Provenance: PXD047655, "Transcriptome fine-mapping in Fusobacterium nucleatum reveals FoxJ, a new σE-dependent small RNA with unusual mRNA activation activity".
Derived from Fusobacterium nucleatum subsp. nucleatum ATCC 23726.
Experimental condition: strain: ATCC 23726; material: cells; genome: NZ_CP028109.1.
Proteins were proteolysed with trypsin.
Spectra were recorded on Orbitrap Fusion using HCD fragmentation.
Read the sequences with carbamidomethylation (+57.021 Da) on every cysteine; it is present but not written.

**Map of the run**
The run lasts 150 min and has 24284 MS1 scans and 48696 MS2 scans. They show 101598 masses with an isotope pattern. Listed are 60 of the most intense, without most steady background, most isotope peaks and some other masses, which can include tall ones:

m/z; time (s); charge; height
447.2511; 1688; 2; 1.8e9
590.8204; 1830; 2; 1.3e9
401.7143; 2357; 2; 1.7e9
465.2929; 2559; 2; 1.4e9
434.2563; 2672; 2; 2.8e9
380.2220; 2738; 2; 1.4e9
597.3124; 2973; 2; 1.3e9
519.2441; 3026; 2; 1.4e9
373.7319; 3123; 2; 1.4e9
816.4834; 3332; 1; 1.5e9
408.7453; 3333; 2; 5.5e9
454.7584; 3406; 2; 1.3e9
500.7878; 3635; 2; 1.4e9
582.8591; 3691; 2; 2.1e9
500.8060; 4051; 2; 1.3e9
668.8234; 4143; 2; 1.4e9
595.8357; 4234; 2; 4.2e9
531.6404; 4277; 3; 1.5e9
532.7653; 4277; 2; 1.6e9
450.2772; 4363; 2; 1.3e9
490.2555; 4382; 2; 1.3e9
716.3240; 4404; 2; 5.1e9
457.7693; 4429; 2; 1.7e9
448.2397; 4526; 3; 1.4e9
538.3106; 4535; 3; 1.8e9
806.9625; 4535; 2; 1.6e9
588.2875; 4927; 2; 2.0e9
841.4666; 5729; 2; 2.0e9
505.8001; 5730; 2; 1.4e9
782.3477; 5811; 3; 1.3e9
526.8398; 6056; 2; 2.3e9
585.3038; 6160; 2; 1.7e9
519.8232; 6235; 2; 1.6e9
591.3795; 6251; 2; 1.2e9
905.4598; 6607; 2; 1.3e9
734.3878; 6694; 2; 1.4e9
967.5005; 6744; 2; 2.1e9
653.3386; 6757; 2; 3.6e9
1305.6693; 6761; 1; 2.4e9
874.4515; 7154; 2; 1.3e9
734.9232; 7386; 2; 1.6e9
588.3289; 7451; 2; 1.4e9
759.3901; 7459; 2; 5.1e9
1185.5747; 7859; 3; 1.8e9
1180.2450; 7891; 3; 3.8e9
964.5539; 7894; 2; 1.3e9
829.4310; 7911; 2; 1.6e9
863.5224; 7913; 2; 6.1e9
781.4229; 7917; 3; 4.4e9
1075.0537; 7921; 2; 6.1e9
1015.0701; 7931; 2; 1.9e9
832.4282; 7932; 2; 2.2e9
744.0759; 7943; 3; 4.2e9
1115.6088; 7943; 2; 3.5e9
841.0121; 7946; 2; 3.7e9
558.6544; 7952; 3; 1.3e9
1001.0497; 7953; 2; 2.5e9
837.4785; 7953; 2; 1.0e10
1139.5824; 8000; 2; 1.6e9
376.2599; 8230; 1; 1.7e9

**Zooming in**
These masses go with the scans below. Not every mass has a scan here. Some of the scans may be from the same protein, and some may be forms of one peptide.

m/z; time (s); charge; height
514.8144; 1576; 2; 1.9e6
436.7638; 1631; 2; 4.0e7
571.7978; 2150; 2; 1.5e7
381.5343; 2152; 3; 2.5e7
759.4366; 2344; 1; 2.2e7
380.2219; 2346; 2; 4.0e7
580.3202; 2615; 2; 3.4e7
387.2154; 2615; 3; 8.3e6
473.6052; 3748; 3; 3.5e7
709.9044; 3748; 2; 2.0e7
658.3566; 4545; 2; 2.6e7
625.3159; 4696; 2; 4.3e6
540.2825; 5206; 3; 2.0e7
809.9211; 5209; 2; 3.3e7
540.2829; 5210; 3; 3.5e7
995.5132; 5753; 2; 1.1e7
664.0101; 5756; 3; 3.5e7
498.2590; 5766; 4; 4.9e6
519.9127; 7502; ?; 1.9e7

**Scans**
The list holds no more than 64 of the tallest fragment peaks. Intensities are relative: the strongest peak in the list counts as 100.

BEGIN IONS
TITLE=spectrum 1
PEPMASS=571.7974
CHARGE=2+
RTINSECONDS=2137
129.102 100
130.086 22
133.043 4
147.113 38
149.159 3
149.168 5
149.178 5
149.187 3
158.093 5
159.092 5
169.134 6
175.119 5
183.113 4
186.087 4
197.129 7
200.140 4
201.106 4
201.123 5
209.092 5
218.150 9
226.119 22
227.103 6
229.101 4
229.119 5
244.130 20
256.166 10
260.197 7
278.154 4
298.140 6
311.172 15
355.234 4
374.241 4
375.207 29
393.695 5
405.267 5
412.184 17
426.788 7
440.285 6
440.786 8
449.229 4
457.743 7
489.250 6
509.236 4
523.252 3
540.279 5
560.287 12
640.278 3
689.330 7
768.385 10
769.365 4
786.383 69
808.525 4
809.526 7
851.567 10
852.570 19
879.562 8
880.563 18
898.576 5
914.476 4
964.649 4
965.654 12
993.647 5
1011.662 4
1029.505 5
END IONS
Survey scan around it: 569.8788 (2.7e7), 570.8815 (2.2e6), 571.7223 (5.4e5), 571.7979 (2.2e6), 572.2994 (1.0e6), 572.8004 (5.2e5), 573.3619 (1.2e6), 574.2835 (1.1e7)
Ions assigned: {"129.10": "y1-H2O+", "130.09": "y1-NH3+", "147.11": "y1+", "201.12": "a2+", "229.12": "b2+", "278.15": "y2+", "298.14": "internal PEA", "375.21": "y3+", "393.70": "y7++", "412.18": "internal PEAN", "449.23": "y8-NH3++", "457.74": "y8++", "489.25": "y4+", "509.24": "internal PEANP", "560.29": "y5+", "640.28": "internal PEANPM", "689.33": "y6+", "768.39": "b7+", "786.38": "y7+", "914.48": "y8+", "1029.51": "y9+"}
Top hit: IDKPEANPMK (99%)
From: Translation initiation factor IF-2 (infB, Q8R5Z1)

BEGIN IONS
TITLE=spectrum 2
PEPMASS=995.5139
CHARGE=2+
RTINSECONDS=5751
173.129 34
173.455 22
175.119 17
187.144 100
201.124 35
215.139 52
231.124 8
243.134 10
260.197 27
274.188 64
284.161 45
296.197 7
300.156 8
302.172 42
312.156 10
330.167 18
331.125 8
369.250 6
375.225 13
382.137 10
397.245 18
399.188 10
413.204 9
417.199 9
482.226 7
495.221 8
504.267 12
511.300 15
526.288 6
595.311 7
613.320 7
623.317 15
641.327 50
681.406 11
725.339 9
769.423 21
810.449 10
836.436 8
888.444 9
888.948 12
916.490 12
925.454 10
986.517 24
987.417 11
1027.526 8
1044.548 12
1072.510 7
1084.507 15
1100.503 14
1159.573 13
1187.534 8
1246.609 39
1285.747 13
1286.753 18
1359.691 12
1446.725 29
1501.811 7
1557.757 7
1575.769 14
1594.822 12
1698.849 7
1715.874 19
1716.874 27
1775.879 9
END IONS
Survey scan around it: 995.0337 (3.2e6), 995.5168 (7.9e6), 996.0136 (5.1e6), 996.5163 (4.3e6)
Ions assigned: {"173.13": "internal IS-CO", "187.14": "a2+", "201.12": "internal IS", "215.14": "b2+", "243.13": "internal LE", "260.20": "y2+", "284.16": "b3-H2O+", "302.17": "b3+", "312.16": "internal SLE-H2O", "330.17": "internal SLE", "331.13": "internal SDQ", "375.23": "y3+", "382.14": "internal HED", "397.25": "b4-H2O+", "417.20": "internal SLES", "495.22": "internal HEDL", "504.27": "y4+", "526.29": "b5-H2O+", "613.32": "b6-H2O+", "623.32": "y5-H2O+", "641.33": "y5+", "769.42": "y6+", "888.44": "y15++", "888.95": "y15++ isotope", "916.49": "y7+", "1027.53": "y8-NH3+", "1044.55": "y8+", "1159.57": "y9+", "1246.61": "y10+", "1359.69": "y11+", "1446.73": "y12+", "1557.76": "y13-H2O+", "1575.77": "y13+", "1775.88": "y15+"}
Top hit: TISLESLSDQFKHEDLK (99%)
From: Translation initiation factor IF-2 (infB, Q8R5Z1)

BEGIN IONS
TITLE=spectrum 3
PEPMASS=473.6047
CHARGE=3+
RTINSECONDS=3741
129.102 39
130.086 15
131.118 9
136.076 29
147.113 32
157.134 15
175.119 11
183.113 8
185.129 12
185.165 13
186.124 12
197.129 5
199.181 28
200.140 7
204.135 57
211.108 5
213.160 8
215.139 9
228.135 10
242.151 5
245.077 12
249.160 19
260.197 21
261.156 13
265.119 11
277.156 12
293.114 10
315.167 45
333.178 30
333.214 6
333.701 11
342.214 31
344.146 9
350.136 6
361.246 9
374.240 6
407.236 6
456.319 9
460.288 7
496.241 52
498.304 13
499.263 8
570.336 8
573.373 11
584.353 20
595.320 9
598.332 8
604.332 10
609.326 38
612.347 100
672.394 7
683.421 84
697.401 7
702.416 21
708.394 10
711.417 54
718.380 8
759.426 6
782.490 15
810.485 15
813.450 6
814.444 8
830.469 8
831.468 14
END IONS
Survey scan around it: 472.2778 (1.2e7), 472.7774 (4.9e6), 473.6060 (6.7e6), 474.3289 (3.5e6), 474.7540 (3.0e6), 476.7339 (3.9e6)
Ions assigned: {"129.10": "y1-H2O+", "130.09": "y1-NH3+", "136.08": "imm(Y)", "147.11": "y1+", "185.17": "internal VI-CO", "186.12": "y2-H2O+", "199.18": "a2+", "204.14": "y2+", "213.16": "internal VI", "249.16": "internal IY-CO", "265.12": "internal YE-CO", "277.16": "internal IY", "293.11": "internal YE", "315.17": "y3-H2O+", "333.18": "y3+", "350.14": "internal YEG", "496.24": "y4+", "498.30": "b4+", "499.26": "internal LRDN", "584.35": "a5+", "595.32": "b5-NH3+", "609.33": "y5+", "612.35": "b5+", "683.42": "a6+", "708.39": "y6+", "711.42": "b6+", "782.49": "a7+", "810.49": "b7+"}
Top hit: ILRDNVVIYEGK (99%)
From: Translation initiation factor IF-2 (infB, Q8R5Z1)

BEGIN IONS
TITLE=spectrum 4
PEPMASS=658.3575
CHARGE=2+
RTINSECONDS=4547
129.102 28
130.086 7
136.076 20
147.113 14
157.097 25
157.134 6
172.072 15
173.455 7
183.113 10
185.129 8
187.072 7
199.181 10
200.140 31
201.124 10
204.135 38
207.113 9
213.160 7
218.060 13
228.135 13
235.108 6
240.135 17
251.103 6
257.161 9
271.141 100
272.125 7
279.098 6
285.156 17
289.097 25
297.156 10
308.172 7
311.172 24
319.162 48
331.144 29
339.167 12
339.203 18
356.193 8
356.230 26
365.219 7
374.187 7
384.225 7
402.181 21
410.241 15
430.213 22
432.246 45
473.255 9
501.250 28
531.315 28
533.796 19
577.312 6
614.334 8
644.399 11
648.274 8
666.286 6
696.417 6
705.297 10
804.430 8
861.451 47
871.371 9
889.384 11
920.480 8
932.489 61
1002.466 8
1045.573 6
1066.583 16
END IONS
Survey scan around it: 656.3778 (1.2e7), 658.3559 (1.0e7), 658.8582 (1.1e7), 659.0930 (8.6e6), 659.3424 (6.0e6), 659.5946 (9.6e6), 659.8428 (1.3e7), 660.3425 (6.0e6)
Ions assigned: {"129.10": "a2+", "130.09": "y1-NH3+", "147.11": "y1+", "157.10": "b2+", "157.13": "internal IA-CO", "172.07": "internal GN", "185.13": "internal IA", "200.14": "internal NI-CO", "204.14": "y2+", "213.16": "internal IV", "218.06": "internal GC", "228.14": "internal NI", "271.14": "b3+", "285.16": "internal GNI", "289.10": "internal AGC", "319.16": "y3+", "331.14": "internal GCI", "356.19": "internal GNIA", "356.23": "a4+", "384.23": "b4+", "402.18": "internal IAGC", "430.21": "internal GCIV", "432.25": "y4+", "531.32": "y5+", "644.40": "y6+", "804.43": "y7+", "861.45": "y8+", "932.49": "y9+", "1045.57": "y10+"}
Top hit: VGNIAGCIVIDGK (99%)
From: Translation initiation factor IF-2 (infB, Q8R5Z1)

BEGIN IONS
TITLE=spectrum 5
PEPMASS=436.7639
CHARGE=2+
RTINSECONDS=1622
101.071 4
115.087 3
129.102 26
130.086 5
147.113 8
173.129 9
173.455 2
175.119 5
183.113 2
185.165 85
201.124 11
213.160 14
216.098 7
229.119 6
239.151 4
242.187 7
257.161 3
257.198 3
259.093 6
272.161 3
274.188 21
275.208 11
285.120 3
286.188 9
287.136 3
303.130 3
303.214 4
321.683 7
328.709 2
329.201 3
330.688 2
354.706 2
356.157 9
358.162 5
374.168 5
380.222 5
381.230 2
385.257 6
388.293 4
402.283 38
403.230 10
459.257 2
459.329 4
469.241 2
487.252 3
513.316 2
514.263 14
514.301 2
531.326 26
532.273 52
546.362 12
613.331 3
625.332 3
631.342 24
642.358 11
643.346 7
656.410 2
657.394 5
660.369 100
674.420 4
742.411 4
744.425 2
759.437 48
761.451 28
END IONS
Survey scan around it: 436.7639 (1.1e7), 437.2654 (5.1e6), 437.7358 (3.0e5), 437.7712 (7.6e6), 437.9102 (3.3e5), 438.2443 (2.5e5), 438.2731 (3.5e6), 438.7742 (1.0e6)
Ions assigned: {"129.10": "y1-H2O+", "130.09": "y1-NH3+", "147.11": "y1+", "185.17": "a2+", "201.12": "internal VE-CO", "213.16": "b2+", "229.12": "internal VE", "257.16": "y4-H2O++", "259.09": "internal EE", "286.19": "y2-NH3+", "303.21": "y2+", "321.68": "y5-H2O++", "330.69": "y5++", "354.71": "b6-H2O++", "358.16": "internal VEE", "380.22": "y6++", "385.26": "y3-NH3+", "402.28": "y3+", "513.32": "y4-H2O+", "514.26": "internal EEVR", "514.30": "y4-NH3+", "531.33": "y4+", "642.36": "y5-H2O+", "643.35": "y5-NH3+", "660.37": "y5+", "742.41": "y6-NH3+", "759.44": "y6+"}
Top hit: IVEEVRK (99%)
From: Translation initiation factor IF-2 (infB, Q8R5Z1)

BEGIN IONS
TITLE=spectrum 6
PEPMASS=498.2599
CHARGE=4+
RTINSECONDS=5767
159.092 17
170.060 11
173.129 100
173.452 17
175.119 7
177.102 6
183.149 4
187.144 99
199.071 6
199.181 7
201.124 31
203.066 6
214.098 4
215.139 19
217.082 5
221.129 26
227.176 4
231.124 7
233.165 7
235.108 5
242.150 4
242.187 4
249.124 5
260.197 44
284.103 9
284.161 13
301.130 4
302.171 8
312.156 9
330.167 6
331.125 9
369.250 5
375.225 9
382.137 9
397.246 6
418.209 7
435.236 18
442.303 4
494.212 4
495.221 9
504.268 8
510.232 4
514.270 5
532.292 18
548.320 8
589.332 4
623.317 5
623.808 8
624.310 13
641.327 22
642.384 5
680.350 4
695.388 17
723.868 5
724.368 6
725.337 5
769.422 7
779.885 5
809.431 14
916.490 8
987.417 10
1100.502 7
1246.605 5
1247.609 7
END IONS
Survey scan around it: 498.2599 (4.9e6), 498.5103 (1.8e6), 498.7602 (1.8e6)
The same neutral mass as scan 2, in a different charge state and at about the same time. Recurring here: that scan's b3+, y2+, y3+, y4+, y5+, y6+, y7+ and y10+.
Ions assigned: {"187.14": "a2+", "215.14": "b2+", "242.19": "y2-H2O+", "260.20": "y2+", "284.16": "b3-H2O+", "302.17": "b3+", "312.16": "internal SLE-H2O", "330.17": "internal SLE", "331.13": "internal SDQ", "375.23": "y3+", "382.14": "internal HED", "397.25": "b4-H2O+", "495.22": "internal HEDL", "504.27": "y4+", "510.23": "internal KHED", "514.27": "y8-NH3++", "623.32": "y5-H2O+", "623.81": "y10++", "641.33": "y5+", "680.35": "y11++", "723.87": "y12++", "724.37": "y12++ isotope", "769.42": "y6+", "916.49": "y7+", "1246.61": "y10+", "1247.61": "y10+ isotope"}
Top hit: TISLESLSDQFKHEDLK (99%)
From: Translation initiation factor IF-2 (infB, Q8R5Z1)

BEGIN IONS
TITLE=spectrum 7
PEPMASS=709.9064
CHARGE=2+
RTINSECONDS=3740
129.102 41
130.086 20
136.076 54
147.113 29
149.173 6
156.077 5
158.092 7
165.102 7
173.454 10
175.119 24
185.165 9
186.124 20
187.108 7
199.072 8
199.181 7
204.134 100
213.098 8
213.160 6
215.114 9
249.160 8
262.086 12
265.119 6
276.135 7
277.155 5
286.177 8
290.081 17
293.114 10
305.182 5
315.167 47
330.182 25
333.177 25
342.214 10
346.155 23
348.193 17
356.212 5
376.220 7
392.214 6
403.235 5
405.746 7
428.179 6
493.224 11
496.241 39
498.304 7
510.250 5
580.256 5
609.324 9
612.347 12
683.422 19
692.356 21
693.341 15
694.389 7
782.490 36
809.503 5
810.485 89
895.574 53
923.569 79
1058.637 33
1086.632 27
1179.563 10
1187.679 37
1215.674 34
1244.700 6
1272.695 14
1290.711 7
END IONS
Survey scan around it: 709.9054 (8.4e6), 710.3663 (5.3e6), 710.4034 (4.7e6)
The same neutral mass as scan 3, in a different charge state and at about the same time. The peaks in common include scan 3's b4+, b5+, b7+, y1+, y2+, y3+, y4+ and y5+.
Ions assigned: {"129.10": "y1-H2O+", "130.09": "y1-NH3+", "136.08": "imm(Y)", "147.11": "y1+", "185.17": "internal VI-CO", "186.12": "y2-H2O+", "187.11": "y2-NH3+", "199.18": "a2+", "204.13": "y2+", "213.16": "internal VI", "249.16": "internal IY-CO", "265.12": "internal YE-CO", "277.16": "internal IY", "293.11": "internal YE", "315.17": "y3-H2O+", "333.18": "y3+", "356.21": "b6++", "405.75": "b7++", "496.24": "y4+", "498.30": "b4+", "609.32": "y5+", "612.35": "b5+", "694.39": "b6-NH3+", "782.49": "a7+", "810.49": "b7+", "895.57": "a8+", "923.57": "b8+", "1058.64": "a9+", "1086.63": "b9+", "1187.68": "a10+", "1215.67": "b10+", "1244.70": "a11+", "1272.70": "b11+"}
Top hit: ILRDNVVIYEGK (99%)
From: Translation initiation factor IF-2 (infB, Q8R5Z1)

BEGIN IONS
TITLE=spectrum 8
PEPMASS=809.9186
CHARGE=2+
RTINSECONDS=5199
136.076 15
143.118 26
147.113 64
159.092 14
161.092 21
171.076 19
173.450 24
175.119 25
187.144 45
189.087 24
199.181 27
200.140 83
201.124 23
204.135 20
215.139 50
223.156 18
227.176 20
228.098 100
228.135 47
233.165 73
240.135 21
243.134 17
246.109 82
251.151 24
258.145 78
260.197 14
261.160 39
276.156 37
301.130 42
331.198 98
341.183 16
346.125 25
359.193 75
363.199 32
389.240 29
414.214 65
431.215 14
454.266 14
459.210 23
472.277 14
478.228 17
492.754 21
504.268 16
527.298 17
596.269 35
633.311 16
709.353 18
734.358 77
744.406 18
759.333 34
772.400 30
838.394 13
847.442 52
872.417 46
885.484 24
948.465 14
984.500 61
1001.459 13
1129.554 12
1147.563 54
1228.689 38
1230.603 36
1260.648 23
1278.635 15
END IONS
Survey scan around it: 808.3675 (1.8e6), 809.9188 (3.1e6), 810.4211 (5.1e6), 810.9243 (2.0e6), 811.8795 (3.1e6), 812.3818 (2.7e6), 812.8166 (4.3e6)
Ions assigned: {"136.08": "imm(Y)", "147.11": "y1+", "161.09": "a2+", "171.08": "b2-H2O+", "187.14": "internal IT-CO", "189.09": "b2+", "199.18": "internal II-CO", "215.14": "internal IT", "223.16": "internal HI-CO", "227.18": "internal II", "228.10": "b3-H2O+", "243.13": "internal IE", "246.11": "b3+", "251.15": "internal HI", "258.15": "y2-H2O+", "276.16": "y2+", "301.13": "internal YH", "331.20": "a4+", "341.18": "b4-H2O+", "346.13": "internal TED", "359.19": "b4+", "389.24": "y3+", "414.21": "internal IYH", "454.27": "b5-H2O+", "459.21": "internal ITED", "472.28": "b5+", "492.75": "y8++", "504.27": "y4+", "527.30": "internal IIYH", "633.31": "y5+", "734.36": "y6+", "744.41": "a7+", "772.40": "b7+", "847.44": "y7+", "885.48": "b8+", "984.50": "y8+", "1129.55": "y9-H2O+", "1147.56": "y9+", "1230.60": "b11+", "1260.65": "y10+"}
Top hit: TSGIIYHITEDIEK (99%)
From: Translation initiation factor IF-2 (infB, Q8R5Z1)

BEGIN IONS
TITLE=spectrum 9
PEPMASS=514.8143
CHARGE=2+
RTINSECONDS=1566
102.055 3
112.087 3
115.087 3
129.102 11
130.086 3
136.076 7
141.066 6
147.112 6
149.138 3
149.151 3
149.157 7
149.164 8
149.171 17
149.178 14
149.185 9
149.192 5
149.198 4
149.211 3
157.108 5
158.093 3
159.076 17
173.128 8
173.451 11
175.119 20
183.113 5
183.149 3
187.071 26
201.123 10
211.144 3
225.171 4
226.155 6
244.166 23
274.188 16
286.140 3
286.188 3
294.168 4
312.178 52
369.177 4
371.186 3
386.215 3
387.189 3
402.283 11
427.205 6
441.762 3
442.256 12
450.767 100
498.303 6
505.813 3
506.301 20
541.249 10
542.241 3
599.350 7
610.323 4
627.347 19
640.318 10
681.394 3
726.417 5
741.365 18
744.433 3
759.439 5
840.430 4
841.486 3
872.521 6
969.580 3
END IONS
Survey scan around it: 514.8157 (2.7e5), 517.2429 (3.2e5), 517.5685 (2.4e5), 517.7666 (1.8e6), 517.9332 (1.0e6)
Relative to scan 5, the neutral mass is about 156.10 Da heavier. The peaks in common include that scan's y1+, y3+ and y6+.
Ions assigned: {"102.06": "imm(E)", "112.09": "imm(R-NH3)", "129.10": "y1-H2O+", "130.09": "y1-NH3+", "147.11": "y1+", "286.19": "y2-NH3+", "402.28": "y3+", "441.76": "b7++", "498.30": "b4+", "505.81": "precursor-H2O++", "506.30": "precursor-NH3++", "599.35": "a5+", "610.32": "b5-NH3+", "627.35": "b5+", "726.42": "b6+", "759.44": "y6+", "872.52": "y7+"}
Top hit: RIVEEVRK (99%)
From: Translation initiation factor IF-2 (infB, Q8R5Z1)

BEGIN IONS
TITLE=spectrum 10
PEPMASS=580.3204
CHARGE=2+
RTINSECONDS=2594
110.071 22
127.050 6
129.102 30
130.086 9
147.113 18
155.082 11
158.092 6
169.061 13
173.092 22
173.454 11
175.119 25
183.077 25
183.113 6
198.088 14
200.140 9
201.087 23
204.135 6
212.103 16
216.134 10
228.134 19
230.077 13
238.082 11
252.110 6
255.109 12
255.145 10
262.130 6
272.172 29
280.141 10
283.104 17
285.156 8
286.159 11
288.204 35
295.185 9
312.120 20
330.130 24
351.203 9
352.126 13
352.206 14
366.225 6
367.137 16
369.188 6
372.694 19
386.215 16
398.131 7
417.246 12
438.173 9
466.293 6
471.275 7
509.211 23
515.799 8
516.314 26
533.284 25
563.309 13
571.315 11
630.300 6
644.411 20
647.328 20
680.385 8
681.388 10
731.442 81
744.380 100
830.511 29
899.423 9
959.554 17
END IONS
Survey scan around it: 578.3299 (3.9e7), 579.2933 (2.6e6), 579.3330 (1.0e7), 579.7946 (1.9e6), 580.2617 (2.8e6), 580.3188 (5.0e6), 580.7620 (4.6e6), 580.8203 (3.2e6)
Ions assigned: {"158.09": "y1-NH3+", "173.09": "a2+", "175.12": "y1+", "183.08": "b2-H2O+", "201.09": "b2+", "288.20": "y2+", "312.12": "b3-H2O+", "330.13": "b3+", "366.23": "y6++", "417.25": "y3+", "471.28": "y8-H2O++", "515.80": "y9++", "516.31": "y4+", "571.32": "precursor-H2O++", "644.41": "y5+", "731.44": "y6+", "830.51": "y7+", "959.55": "y8+"}
Top hit: EAEVSKVEIR (99%)
From: Translation initiation factor IF-2 (infB, Q8R5Z1)
Probably mixed in: EGGGDPNFNPR, charge 2, m/z 580.26; its peaks: y2+ 272.17, y3+ 386.22, y4+ 533.28, y5+ 647.33, y6+ 744.38

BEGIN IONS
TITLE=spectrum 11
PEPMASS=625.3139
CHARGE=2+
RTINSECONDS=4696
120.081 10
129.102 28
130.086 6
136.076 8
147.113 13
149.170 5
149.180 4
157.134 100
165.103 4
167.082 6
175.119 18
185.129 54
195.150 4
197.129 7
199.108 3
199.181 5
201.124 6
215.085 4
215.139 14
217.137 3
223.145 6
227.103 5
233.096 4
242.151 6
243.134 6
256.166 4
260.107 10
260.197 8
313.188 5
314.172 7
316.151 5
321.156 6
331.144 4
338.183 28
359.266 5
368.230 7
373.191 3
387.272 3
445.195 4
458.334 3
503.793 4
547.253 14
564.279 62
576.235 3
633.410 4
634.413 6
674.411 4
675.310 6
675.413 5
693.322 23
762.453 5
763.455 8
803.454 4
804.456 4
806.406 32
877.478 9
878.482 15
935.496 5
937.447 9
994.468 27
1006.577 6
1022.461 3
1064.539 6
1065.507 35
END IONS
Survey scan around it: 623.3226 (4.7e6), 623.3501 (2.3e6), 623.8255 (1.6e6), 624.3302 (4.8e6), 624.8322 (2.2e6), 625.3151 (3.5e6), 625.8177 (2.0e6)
Ions assigned: {"136.08": "imm(Y)", "157.13": "a2+", "175.12": "y1+", "185.13": "b2+", "199.11": "internal EP-CO", "227.10": "internal EP", "242.15": "internal LAG", "256.17": "b3+", "260.11": "internal AGM", "313.19": "b4+", "321.16": "y2-NH3+", "338.18": "y2+", "373.19": "internal LAGM", "547.25": "y4-NH3+", "564.28": "y4+", "675.31": "y5-H2O+", "693.32": "y5+", "806.41": "y6+", "937.45": "y7+", "994.47": "y8+", "1065.51": "y9+"}
Top hit: ALAGMLEPEYR (99%)
From: Translation initiation factor IF-2 (infB, Q8R5Z1)
Probably mixed in: EIKDEFVVLR, charge 2, m/z 624.35; its peaks: b2+ 243.13, y3+ 387.27, y5+ 633.41, y6+ 762.45, y7+ 877.48

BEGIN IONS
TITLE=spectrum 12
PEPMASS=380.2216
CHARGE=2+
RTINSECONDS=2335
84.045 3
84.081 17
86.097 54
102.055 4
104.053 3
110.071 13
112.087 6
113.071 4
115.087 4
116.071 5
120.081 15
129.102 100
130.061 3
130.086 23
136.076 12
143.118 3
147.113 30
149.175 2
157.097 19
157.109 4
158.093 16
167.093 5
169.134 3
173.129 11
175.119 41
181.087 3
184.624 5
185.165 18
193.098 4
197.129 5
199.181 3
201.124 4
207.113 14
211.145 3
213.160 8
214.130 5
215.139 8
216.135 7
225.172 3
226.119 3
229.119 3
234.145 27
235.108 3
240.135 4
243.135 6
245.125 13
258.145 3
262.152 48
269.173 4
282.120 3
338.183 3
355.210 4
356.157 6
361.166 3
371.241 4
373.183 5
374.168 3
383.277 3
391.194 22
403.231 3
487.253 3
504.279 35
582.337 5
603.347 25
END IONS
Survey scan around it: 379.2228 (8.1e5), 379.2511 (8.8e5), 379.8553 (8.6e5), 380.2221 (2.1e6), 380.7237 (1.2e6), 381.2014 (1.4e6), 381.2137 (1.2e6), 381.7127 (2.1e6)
Ions assigned: {"84.05": "imm(E-H2O)", "86.10": "imm(L/I)", "102.06": "imm(E)", "112.09": "imm(R-NH3)", "129.10": "a2+", "157.10": "b2+", "157.11": "y1-H2O+", "158.09": "y1-NH3+", "175.12": "y1+", "185.17": "internal VL-CO", "213.16": "internal VL", "215.14": "internal LE-CO", "243.14": "internal LE", "245.13": "y2-NH3+", "262.15": "y2+", "373.18": "y3-H2O+", "374.17": "y3-NH3+", "391.19": "y3+", "487.25": "y4-NH3+", "504.28": "y4+", "603.35": "y5+"}
Top hit: GVVLESR (99%)
From: Translation initiation factor IF-2 (infB, Q8R5Z1)

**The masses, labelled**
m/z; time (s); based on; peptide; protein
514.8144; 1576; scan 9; RIVEEVRK; infB
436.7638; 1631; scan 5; IVEEVRK; infB
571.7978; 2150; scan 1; IDKPEANPMK; infB
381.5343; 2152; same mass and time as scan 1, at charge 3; IDKPEANPMK; infB
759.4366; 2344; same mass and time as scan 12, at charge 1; GVVLESR; infB
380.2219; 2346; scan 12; GVVLESR; infB
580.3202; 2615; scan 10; EAEVSKVEIR; infB
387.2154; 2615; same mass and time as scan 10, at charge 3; EAEVSKVEIR; infB
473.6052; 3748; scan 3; ILRDNVVIYEGK; infB
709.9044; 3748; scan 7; ILRDNVVIYEGK; infB
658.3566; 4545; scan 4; VGNIAGCIVIDGK; infB
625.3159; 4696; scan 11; ALAGMLEPEYR; infB
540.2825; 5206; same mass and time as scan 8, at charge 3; TSGIIYHITEDIEK; infB
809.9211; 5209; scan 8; TSGIIYHITEDIEK; infB
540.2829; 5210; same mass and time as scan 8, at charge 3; TSGIIYHITEDIEK; infB
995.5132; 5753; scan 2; TISLESLSDQFKHEDLK; infB
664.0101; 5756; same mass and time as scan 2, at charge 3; TISLESLSDQFKHEDLK; infB
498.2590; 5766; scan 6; TISLESLSDQFKHEDLK; infB
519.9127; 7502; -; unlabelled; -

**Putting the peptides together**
- Scans 1, 2, 3, 4, 5, 6, 7, 8, 9, 10, 11 and 12: 10 peptides of Translation initiation factor IF-2 (infB, Q8R5Z1). These scans cover residues 348-357, 415-421, 500-507, 518-534, 604-638, 656-668 and 677-688 of its 737 residues.